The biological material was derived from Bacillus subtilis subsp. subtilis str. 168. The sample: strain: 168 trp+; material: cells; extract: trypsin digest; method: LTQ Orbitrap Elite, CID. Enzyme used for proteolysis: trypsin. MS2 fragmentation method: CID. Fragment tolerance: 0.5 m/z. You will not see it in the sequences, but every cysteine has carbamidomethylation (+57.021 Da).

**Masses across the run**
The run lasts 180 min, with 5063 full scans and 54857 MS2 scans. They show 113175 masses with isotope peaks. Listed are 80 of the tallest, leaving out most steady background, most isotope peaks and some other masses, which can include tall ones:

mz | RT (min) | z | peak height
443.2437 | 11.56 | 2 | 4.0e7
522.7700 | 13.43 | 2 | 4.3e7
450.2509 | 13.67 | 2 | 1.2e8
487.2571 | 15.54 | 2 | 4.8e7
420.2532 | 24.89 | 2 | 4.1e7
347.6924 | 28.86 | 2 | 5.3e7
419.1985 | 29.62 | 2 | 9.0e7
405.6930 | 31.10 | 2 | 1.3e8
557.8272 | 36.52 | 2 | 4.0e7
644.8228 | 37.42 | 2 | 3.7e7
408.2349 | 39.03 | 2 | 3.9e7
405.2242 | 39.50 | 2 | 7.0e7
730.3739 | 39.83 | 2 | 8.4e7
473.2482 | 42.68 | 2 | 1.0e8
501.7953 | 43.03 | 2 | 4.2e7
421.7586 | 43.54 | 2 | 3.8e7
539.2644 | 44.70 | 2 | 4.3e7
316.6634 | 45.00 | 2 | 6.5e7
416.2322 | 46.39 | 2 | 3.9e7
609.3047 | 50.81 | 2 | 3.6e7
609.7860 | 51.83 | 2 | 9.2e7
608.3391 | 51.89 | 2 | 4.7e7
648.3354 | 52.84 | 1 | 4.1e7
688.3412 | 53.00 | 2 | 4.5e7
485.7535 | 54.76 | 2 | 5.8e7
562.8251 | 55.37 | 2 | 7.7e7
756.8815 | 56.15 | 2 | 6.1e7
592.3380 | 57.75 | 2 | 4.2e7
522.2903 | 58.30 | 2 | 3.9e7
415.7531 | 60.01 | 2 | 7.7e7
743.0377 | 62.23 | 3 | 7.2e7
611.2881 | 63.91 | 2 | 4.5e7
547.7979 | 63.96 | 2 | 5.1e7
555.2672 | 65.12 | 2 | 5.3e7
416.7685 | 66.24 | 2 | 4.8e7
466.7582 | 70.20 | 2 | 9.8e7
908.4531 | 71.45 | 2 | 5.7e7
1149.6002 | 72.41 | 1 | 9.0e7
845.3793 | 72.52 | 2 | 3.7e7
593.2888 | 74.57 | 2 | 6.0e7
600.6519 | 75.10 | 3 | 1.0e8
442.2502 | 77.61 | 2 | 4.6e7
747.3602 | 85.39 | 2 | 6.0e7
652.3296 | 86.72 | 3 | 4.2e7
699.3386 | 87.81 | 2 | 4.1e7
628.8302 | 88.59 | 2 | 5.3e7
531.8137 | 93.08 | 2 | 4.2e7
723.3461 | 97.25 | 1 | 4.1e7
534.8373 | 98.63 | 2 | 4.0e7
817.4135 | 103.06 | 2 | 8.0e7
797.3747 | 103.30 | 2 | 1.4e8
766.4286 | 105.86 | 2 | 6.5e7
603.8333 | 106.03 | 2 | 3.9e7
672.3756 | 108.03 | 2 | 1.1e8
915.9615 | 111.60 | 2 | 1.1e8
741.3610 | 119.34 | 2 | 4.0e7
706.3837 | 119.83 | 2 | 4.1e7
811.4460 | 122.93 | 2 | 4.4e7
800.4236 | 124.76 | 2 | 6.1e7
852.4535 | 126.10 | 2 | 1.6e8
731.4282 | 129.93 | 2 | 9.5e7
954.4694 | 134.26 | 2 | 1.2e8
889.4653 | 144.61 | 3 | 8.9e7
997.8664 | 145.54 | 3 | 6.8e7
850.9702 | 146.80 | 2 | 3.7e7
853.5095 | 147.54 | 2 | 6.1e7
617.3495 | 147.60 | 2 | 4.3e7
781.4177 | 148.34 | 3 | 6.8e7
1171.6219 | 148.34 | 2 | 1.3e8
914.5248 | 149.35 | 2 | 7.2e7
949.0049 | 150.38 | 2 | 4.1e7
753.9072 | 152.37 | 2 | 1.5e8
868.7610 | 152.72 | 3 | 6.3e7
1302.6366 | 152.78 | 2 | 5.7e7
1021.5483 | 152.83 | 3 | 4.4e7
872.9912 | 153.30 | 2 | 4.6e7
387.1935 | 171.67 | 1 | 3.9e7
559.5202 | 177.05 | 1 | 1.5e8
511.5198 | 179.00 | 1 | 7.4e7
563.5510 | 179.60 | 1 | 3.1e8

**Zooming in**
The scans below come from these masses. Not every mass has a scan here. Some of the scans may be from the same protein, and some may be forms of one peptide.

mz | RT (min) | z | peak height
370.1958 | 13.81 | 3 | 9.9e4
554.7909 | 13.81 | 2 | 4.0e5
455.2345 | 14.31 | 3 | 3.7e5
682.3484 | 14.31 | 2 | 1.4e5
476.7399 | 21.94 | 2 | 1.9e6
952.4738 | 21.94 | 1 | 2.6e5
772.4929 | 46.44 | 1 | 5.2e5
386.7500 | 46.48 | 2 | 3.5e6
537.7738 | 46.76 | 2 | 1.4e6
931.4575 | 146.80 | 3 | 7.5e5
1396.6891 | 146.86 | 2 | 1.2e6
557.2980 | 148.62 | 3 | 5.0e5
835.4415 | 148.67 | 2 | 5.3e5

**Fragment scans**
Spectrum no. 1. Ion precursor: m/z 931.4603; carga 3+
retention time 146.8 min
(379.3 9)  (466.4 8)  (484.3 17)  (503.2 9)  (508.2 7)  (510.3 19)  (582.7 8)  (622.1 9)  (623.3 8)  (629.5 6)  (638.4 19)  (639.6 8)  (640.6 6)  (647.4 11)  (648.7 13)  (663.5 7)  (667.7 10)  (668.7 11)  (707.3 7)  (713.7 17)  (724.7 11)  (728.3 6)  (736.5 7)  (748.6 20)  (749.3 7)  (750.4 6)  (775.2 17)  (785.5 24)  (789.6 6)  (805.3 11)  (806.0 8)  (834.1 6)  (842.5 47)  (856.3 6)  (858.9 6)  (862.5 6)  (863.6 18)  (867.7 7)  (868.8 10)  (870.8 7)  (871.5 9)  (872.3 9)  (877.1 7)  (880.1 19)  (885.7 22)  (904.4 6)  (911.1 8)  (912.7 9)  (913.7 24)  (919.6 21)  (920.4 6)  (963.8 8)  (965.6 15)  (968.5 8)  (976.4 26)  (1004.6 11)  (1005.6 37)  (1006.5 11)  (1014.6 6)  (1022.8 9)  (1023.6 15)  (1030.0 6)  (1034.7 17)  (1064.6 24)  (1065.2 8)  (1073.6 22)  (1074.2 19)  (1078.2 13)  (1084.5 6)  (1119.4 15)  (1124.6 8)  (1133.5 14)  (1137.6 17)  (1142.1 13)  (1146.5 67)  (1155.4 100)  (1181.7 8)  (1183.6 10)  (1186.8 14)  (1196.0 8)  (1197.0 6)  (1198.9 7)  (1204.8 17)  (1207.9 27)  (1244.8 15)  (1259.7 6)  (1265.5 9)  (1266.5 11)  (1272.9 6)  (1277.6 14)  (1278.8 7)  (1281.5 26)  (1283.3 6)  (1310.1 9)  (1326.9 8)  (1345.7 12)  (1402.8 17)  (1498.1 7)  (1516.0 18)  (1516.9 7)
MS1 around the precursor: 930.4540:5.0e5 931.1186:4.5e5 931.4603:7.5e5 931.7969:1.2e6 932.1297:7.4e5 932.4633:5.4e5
Fragment assignments:
y(3)+ +FGR 379.3
y(4)+ +M 510.3
y(5)+ +Q 638.4
y(6)+ +F 785.5
y(7)+ +G 842.5
y(8)+ +Y 1005.6
y(11)+ +GTN 1277.6
y(13)++ +GL 724.7
y(14)++ +T 775.2
y(16)++ +PI 880.1
y(18)++ +GN 965.6
y(20)++ +TD 1073.6
y(21)++ +Y 1155.4
y(22)++ +V 1204.8
b(5)+ 484.3
b(6)+ +Y 647.4
b(7)+ +T 748.6
b(8)+ +D 863.6
b(10)+ +GN 1034.7
b(12)+ +PI 1244.8
b(14)+ +TG 1402.8
b(15)+ +L 1516.0
b(19)++ 976.4
b(20)++ +G 1004.6
b(21)++ +F 1078.2
b(22)++ +Q 1142.1
b(23)++ +M 1207.9
b(24)++ +F 1281.5
y(11)-H2O+ 1259.7
b(5)-H2O+ 466.4
b(6)-H2O+ 629.5
b(18)-H2O++ 885.7
y(5)+ M+1 639.6
y(8)+ M+1 1006.5
y(11)+ M+1 1278.8
b(15)+ M+1 1516.9
Possible sequences:
1) GLTLVYTDGNPITGLGTNYGFQMFGR (99%)

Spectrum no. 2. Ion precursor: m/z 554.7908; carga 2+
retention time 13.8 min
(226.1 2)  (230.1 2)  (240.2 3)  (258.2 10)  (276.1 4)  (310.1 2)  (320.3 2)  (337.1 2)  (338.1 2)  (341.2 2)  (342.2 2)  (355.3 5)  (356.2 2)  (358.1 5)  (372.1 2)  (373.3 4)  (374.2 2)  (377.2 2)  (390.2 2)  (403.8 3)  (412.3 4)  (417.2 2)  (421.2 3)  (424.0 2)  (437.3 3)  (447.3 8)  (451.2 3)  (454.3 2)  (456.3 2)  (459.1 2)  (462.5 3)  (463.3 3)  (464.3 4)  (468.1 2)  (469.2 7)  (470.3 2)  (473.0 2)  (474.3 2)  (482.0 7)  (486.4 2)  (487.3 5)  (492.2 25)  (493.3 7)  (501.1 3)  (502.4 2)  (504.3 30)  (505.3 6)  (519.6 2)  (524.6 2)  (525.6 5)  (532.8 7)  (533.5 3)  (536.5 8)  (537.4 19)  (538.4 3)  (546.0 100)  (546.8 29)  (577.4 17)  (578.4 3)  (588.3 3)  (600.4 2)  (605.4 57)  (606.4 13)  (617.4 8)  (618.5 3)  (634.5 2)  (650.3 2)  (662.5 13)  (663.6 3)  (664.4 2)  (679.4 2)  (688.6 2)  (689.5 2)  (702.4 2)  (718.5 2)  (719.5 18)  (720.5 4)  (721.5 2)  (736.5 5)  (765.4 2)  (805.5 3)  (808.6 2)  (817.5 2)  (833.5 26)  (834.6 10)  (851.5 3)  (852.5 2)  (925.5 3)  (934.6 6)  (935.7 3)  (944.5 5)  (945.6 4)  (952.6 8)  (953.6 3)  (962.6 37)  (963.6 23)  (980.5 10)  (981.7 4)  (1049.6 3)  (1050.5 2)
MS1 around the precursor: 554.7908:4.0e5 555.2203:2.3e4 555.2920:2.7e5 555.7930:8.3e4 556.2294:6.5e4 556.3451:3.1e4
Fragment assignments:
y(2)+ +EK 276.1
y(3)+ +N 390.2
y(4)+ +G 447.3
y(5)+ +G 504.3
y(6)+ +I 617.4
y(8)+ +YA 851.5
y(9)+ +T 952.6
b(3)+ +RTY 421.2
b(4)+ +A 492.2
b(5)+ +I 605.4
b(6)+ +G 662.5
b(7)+ +G 719.5
b(8)+ +N 833.5
b(9)+ +E 962.6
y(3)-NH3+ 373.3
y(5)-H2O+ 486.4
y(5)-NH3+ 487.3
y(6)-NH3+ 600.4
b(2)-H2O+ 240.2
b(9)-H2O+ 944.5
a(4)+ 464.3
a(5)+ 577.4
a(8)+ 805.5
b(2)+ or y(2)-H2O+ 258.2
precursor-H2O++ 546.0
b(4)+ M+1 493.3
y(5)+ M+1 505.3
b(5)+ M+1 606.4
y(6)+ M+1 618.5
b(6)+ M+1 663.6
b(7)+ M+1 720.5
b(8)+ M+1 834.6
y(9)+ M+1 953.6
b(9)+ M+1 963.6
Possible sequences:
1) RTYAIGGNEK (99%)

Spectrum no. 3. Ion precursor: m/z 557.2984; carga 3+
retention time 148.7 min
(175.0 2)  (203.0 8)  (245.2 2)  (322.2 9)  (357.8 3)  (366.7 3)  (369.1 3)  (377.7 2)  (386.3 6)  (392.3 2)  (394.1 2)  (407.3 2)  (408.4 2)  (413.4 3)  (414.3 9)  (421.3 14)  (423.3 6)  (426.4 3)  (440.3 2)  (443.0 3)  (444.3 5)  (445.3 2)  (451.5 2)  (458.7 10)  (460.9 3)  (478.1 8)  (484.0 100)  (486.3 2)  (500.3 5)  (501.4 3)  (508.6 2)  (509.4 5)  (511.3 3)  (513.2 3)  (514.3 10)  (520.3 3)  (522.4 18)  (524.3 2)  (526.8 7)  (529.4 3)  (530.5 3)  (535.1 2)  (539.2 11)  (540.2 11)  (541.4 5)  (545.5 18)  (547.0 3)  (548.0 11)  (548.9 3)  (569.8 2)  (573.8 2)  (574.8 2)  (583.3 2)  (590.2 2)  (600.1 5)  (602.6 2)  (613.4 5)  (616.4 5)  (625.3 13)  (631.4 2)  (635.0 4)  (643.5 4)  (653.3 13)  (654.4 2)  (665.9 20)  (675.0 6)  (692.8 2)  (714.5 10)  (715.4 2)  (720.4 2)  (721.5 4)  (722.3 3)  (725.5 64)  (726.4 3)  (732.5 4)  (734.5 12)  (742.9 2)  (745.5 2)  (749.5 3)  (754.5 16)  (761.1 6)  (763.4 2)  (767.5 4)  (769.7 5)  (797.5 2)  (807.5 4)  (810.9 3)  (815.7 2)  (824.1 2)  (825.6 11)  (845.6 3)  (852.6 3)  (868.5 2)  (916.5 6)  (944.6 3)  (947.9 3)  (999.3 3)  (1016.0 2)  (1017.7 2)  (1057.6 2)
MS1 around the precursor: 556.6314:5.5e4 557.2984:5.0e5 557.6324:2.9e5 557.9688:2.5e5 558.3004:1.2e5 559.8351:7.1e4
Fragment assignments:
y(2)+ +FR 322.2
y(3)+ +V 421.3
y(4)+ +T 522.4
y(5)+ +M 653.3
y(6)+ +T 754.5
y(7)+ +A 825.6
y(13)++ 734.5
b(2)+ +MA 203.0
b(6)+ 631.4
b(7)+ +T 732.5
b(8)+ +L 845.6
b(9)+ +A 916.5
b(9)++ 458.7
b(10)+ +T 1017.7
b(12)++ +MT 625.3
y(13)-H2O++ 725.5
b(7)-H2O+ 714.5
b(8)-H2O++ 414.3
b(13)-H2O++ 665.9
y(5)+ M+1 654.4
b(7)-H2O+ M+1 715.4
Possible sequences:
1) MAPFIATLATMTVFR (99%)

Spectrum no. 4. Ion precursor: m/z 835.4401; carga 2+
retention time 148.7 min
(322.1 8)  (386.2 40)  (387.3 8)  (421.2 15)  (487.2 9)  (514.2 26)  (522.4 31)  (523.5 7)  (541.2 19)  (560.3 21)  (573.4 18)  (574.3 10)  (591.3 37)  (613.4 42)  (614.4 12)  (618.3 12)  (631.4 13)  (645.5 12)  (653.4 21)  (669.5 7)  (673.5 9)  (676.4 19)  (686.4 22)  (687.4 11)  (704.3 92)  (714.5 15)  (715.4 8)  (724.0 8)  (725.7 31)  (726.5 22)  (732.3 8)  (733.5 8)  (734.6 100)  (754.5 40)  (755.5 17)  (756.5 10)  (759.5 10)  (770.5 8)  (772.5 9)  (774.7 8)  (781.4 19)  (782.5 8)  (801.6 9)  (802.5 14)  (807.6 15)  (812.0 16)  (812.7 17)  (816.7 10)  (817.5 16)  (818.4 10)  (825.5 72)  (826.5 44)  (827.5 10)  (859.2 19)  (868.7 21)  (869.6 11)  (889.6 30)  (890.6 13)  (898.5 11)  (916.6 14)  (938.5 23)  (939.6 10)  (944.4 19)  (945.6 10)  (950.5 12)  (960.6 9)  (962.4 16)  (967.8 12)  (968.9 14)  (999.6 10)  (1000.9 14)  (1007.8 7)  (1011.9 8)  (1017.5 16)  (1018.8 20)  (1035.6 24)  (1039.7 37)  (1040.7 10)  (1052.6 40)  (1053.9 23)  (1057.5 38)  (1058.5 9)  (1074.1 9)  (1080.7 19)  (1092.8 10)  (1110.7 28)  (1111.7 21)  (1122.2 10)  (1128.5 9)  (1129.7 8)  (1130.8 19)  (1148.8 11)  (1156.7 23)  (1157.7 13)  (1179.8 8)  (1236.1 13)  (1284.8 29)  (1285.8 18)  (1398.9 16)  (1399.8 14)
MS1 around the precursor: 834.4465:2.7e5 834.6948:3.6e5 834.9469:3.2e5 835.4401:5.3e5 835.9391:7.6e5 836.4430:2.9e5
Same neutral mass as scan 3, in a different charge state and at about the same time. The peaks in common include scan 3's b(9)+, y(2)+, y(3)+, y(4)+, y(5)+, y(6)+, y(7)+ and y(13)++.
Fragment assignments:
y(2)+ +FR 322.1
y(3)+ +V 421.2
y(4)+ +T 522.4
y(5)+ +M 653.4
y(6)+ +T 754.5
y(7)+ +A 825.5
y(8)+ +L 938.5
y(9)+ +T 1039.7
y(10)+ +A 1110.7
y(13)++ +PFI 734.6
b(5)+ 560.3
b(6)+ +A 631.4
b(9)+ +TLA 916.6
b(11)+ +TM 1148.8
b(6)-H2O+ 613.4
b(7)-H2O+ 714.5
b(9)-H2O+ 898.5
b(10)-H2O+ 999.6
y(4)+ M+1 523.5
b(6)-H2O+ M+1 614.4
y(6)+ M+1 755.5
y(8)+ M+1 939.6
y(9)+ M+1 1040.7
y(10)+ M+1 1111.7
Possible sequences:
1) MAPFIATLATMTVFR (99%)

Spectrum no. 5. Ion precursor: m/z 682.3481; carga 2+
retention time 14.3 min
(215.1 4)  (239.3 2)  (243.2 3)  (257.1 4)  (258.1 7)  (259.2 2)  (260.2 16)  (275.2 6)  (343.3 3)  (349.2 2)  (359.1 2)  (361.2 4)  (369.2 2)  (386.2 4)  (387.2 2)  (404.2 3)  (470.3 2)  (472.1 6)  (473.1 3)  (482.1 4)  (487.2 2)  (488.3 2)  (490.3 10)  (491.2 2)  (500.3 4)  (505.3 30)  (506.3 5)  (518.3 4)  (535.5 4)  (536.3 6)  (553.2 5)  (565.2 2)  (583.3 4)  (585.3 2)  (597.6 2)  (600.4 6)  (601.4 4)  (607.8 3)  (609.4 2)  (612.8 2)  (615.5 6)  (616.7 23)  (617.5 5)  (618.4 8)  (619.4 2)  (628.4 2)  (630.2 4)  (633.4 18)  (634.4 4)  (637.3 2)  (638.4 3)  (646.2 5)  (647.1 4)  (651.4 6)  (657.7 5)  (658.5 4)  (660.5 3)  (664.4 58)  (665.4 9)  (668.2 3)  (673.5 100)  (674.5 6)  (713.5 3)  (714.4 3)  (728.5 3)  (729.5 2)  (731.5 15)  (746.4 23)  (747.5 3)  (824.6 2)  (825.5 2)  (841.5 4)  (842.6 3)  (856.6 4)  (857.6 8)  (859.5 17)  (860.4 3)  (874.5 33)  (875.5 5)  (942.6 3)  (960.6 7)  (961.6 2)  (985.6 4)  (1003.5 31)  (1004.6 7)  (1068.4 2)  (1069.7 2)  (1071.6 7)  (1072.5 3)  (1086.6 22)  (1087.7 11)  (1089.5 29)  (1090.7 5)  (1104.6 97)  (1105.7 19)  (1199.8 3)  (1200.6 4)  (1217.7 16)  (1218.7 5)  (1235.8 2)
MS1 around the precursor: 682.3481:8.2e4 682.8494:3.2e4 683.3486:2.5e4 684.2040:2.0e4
Fragment assignments:
y(2)+ +QK 275.2
y(3)+ +E 404.2
y(4)+ +T 505.3
y(5)+ +Q 633.4
y(6)+ +L 746.4
y(7)+ +Q 874.5
y(8)+ +E 1003.5
y(9)+ +T 1104.6
b(2)+ +MK 260.2
b(3)+ +T 361.2
b(4)+ +E 490.3
b(5)+ +Q 618.4
b(6)+ +L 731.5
b(7)+ +Q 859.5
b(8)+ +T 960.6
b(9)+ +E 1089.5
b(10)+ +Q 1217.7
y(3)-H2O+ 386.2
y(6)-H2O+ 728.5
y(7)-H2O+ 856.6
y(8)-H2O+ 985.6
y(9)-H2O+ 1086.6
b(2)-NH3+ 243.2
b(3)-H2O+ 343.3
b(6)-NH3+ 714.4
b(7)-H2O+ 841.5
b(8)-H2O+ 942.6
b(9)-H2O+ 1071.6
b(10)-NH3+ 1200.6
precursor-H2O++ 673.5
b(4)+ M+1 491.2
y(4)+ M+1 506.3
b(5)+ M+1 619.4
y(5)+ M+1 634.4
y(6)+ M+1 747.5
b(7)+ M+1 860.4
y(7)+ M+1 875.5
b(8)+ M+1 961.6
y(8)+ M+1 1004.6
y(9)-H2O+ M+1 1087.7
b(9)+ M+1 1090.7
y(9)+ M+1 1105.7
b(10)+ M+1 1218.7
Possible sequences:
1) MKTEQLQTEQK (99%)

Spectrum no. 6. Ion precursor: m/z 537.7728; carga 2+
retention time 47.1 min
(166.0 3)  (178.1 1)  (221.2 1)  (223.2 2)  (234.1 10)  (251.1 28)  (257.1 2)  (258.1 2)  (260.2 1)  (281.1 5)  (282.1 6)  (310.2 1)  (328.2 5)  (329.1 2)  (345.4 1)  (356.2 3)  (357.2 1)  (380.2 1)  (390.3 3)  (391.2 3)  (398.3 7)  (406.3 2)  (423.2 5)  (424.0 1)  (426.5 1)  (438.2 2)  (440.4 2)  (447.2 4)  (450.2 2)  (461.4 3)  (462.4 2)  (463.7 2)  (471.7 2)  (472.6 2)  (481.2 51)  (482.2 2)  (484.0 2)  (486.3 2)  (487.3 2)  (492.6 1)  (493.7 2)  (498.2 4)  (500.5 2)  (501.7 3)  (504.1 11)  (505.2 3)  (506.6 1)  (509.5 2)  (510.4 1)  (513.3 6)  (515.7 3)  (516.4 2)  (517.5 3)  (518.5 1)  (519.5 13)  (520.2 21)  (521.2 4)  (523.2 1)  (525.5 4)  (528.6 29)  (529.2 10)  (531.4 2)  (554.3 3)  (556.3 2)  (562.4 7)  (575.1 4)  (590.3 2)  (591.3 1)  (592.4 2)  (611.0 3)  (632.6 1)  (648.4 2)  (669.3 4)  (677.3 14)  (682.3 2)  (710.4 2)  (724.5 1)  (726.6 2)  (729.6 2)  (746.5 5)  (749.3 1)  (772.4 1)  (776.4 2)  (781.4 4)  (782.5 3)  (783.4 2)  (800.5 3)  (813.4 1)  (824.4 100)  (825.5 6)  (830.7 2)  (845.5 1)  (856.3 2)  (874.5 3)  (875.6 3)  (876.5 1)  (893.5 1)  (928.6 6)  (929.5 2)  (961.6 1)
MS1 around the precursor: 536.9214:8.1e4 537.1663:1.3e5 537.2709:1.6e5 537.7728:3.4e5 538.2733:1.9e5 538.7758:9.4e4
Fragment assignments:
y(3)+ +MQK 406.3
y(5)+ +GV 562.4
y(6)+ +D 677.3
y(7)+ +F 824.4
y(8)++ +H 481.2
b(2)+ +IH 251.1
b(3)+ +F 398.3
b(4)+ +D 513.3
b(6)+ +GV 669.3
b(7)+ +M 800.5
b(8)+ +Q 928.6
a(2)+ 223.2
precursor-H2O++ 528.6
y(7)+ M+1 825.5
b(8)+ M+1 929.5
Possible sequences:
1) IHFDGVMQK (99%)

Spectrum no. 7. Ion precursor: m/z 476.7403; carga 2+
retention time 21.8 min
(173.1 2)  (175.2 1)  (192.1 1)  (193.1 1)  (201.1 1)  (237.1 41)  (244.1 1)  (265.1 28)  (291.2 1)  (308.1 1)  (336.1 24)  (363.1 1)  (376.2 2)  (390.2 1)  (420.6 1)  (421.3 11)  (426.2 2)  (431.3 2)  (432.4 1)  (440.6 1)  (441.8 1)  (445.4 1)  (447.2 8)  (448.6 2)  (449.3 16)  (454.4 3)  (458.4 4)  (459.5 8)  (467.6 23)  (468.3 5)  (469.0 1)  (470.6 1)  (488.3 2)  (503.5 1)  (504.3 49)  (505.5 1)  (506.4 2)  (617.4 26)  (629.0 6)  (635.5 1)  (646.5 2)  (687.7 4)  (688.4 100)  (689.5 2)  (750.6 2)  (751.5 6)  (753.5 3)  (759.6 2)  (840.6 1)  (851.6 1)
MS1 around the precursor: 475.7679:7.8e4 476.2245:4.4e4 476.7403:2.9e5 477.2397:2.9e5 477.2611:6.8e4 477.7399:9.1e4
Against scan 2, the neutral mass is about 156.10 Da lighter. Recurring here: that scan's y(4)+, y(5)+ and y(6)+. Moved by the same mass: scan 2's b(3)+ to 265.1 (b(2)+ here), b(4)+ to 336.1 (b(3)+ here), b(5)+ to 449.3 (b(4)+ here), b(6)+ to 506.4 (b(5)+ here).
Fragment assignments:
y(4)+ 447.2
y(5)+ +G 504.3
y(6)+ +I 617.4
y(7)+ +A 688.4
y(8)++ +Y 426.2
b(2)+ +TY 265.1
b(3)+ +A 336.1
b(4)+ +I 449.3
b(5)+ +G 506.4
b(4)-H2O+ 431.3
a(2)+ 237.1
a(4)+ 421.3
precursor-H2O++ 467.6
y(7)+ M+1 689.5
Possible sequences:
1) TYAIGGNEK (99%)

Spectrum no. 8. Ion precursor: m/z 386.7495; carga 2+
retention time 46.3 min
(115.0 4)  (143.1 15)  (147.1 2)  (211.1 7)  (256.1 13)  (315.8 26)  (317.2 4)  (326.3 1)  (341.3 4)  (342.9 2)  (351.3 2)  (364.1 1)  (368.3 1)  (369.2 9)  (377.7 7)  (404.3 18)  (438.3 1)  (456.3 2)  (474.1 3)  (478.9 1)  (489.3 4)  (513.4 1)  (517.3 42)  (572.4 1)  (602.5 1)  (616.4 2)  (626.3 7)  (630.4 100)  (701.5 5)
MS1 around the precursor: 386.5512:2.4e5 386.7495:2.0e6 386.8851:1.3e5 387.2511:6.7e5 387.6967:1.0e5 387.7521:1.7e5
Fragment assignments:
y(1)+ +K 147.1
y(3)+ +GI 317.2
y(4)+ +S 404.3
y(5)+ +I 517.3
y(6)+ +L 630.4
y(6)++ 315.8
y(7)+ +A 701.5
b(2)+ +AA 143.1
b(3)+ +L 256.1
b(4)+ +I 369.2
b(5)+ +S 456.3
b(7)+ +GI 626.3
a(2)+ 115.0
a(4)+ 341.3
precursor-H2O++ 377.7
Possible sequences:
1) AALISGIK (99%)

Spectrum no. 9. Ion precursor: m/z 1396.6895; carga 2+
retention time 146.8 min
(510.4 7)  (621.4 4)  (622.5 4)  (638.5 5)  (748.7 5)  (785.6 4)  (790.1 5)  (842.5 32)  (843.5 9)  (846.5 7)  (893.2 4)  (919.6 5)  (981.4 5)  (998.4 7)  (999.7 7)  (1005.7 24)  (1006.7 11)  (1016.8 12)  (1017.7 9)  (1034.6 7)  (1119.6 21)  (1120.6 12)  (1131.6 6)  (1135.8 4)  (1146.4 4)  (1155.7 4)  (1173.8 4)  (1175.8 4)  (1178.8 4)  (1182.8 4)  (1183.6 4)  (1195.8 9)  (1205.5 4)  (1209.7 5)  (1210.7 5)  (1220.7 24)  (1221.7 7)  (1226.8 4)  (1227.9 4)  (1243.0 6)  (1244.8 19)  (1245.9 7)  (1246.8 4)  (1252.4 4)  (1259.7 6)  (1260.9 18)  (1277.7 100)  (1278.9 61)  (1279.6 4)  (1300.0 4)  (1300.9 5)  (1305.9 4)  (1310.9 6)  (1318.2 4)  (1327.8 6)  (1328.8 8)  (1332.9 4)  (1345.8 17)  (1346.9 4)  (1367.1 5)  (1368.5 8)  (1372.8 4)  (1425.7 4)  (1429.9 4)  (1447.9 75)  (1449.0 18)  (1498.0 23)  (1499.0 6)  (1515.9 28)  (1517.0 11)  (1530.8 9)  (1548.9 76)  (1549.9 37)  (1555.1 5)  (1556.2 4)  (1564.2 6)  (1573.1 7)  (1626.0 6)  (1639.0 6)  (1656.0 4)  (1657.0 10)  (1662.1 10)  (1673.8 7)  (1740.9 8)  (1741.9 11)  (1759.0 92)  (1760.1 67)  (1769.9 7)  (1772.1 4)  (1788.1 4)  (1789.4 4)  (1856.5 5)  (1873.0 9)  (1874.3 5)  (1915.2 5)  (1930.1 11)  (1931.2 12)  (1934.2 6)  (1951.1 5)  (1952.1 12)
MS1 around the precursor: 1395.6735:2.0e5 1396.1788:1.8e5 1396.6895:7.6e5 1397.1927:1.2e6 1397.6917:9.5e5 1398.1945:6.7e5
The same neutral mass as scan 1, in a different charge state and at about the same time. Recurring here: scan 1's b(12)+, b(15)+, y(4)+, y(5)+, y(6)+, y(7)+, y(8)+ and y(11)+.
Fragment assignments:
y(4)+ 510.4
y(5)+ +Q 638.5
y(6)+ +F 785.6
y(7)+ +G 842.5
y(8)+ +Y 1005.7
y(9)+ +N 1119.6
y(10)+ +T 1220.7
y(11)+ +G 1277.7
y(13)+ +GL 1447.9
y(14)+ +T 1548.9
y(15)+ +I 1662.1
y(16)+ +P 1759.0
y(17)+ +N 1873.0
y(18)+ +G 1930.1
y(25)++ 1368.5
b(7)+ 748.7
b(10)+ +DGN 1034.6
b(11)+ +P 1131.6
b(12)+ +I 1244.8
b(13)+ +T 1345.8
b(15)+ +GL 1515.9
b(16)+ +G 1573.1
b(18)+ +TN 1788.1
b(19)+ +Y 1951.1
y(5)-NH3+ 621.4
y(11)-H2O+ 1259.7
y(12)-H2O+ 1372.8
y(13)-H2O+ 1429.9
y(14)-H2O+ 1530.8
y(16)-H2O+ 1740.9
y(16)-NH3+ 1741.9
y(22)-H2O++ 1195.8
b(12)-H2O+ 1226.8
b(13)-H2O+ 1327.8
b(13)-NH3+ 1328.8
b(15)-H2O+ 1498.0
b(17)-H2O+ 1656.0
b(17)-NH3+ 1657.0
y(7)+ M+1 843.5
y(9)+ M+1 1120.6
y(10)+ M+1 1221.7
b(12)+ M+1 1245.9
y(11)+ M+1 1278.9
b(13)+ M+1 1346.9
y(13)+ M+1 1449.0
b(15)+ M+1 1517.0
y(14)+ M+1 1549.9
y(16)+ M+1 1760.1
y(18)+ M+1 1931.2
Possible sequences:
1) GLTLVYTDGNPITGLGTNYGFQMFGR (99%)

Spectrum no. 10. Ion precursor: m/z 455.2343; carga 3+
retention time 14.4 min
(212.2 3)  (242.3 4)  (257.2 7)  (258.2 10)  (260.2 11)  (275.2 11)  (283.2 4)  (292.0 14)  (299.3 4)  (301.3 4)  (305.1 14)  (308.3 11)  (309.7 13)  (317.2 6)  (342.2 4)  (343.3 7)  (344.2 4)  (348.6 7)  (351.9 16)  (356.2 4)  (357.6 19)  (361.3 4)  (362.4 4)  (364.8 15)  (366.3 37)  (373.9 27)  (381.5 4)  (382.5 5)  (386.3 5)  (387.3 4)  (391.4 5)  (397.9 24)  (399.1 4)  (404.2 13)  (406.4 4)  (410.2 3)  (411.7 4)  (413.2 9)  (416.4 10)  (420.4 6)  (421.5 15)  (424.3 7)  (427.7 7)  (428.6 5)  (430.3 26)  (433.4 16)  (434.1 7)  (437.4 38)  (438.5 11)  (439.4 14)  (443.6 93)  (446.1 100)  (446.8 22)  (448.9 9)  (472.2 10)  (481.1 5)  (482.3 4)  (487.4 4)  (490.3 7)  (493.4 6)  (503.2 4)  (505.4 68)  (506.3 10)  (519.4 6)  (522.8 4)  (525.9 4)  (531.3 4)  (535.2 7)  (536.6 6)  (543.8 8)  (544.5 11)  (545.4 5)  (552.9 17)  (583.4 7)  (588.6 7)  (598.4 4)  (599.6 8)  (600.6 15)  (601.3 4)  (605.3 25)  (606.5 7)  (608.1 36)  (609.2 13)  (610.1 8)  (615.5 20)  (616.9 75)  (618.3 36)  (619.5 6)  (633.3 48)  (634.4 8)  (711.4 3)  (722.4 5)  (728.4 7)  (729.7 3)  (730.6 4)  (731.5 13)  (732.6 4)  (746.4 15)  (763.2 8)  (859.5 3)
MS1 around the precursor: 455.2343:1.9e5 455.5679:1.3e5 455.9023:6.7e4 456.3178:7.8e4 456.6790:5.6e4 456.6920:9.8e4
The same neutral mass as scan 5, at another charge and at about the same time. Recurring here: that scan's b(5)+, b(6)+, b(7)+, y(2)+, y(3)+, y(4)+, y(5)+ and y(6)+.
Fragment assignments:
y(2)+ +QK 275.2
y(3)+ +E 404.2
y(4)+ +T 505.4
y(5)+ +Q 633.3
y(6)+ +L 746.4
y(6)++ 373.9
y(9)++ +TEQ 552.9
y(10)++ +K 616.9
b(2)+ +MK 260.2
b(3)+ +T 361.3
b(4)+ +E 490.3
b(5)+ +Q 618.3
b(5)++ 309.7
b(6)+ +L 731.5
b(6)++ 366.3
b(7)+ +Q 859.5
b(7)++ 430.3
y(2)-NH3+ 258.2
y(4)+ M+1 506.3
b(5)+ M+1 619.5
y(5)+ M+1 634.4
b(6)+ M+1 732.6
Possible sequences:
1) MKTEQLQTEQK (99%)

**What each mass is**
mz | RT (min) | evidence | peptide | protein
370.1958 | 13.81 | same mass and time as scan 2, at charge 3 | RTYAIGGNEK | rbsC
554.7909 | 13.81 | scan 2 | RTYAIGGNEK | rbsC
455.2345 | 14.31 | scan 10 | MKTEQLQTEQK | rbsC
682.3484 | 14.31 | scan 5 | MKTEQLQTEQK | rbsC
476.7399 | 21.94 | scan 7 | TYAIGGNEK | rbsC
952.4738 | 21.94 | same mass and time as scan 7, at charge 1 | TYAIGGNEK | rbsC
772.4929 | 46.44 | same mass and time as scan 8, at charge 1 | AALISGIK | rbsC
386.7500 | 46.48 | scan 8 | AALISGIK | rbsC
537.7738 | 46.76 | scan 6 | IHFDGVMQK | rbsC
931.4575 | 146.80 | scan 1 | GLTLVYTDGNPITGLGTNYGFQMFGR | rbsC
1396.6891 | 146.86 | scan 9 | GLTLVYTDGNPITGLGTNYGFQMFGR | rbsC
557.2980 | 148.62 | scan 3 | MAPFIATLATMTVFR | rbsC
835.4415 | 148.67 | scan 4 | MAPFIATLATMTVFR | rbsC

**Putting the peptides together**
- Scans 1, 2, 3, 4, 5, 6, 7, 8, 9 and 10: 7 peptides of Ribose import permease protein RbsC (rbsC, P36948). These scans cover residues 1-11, 13-21, 126-166 and 198-215 of its 322 residues.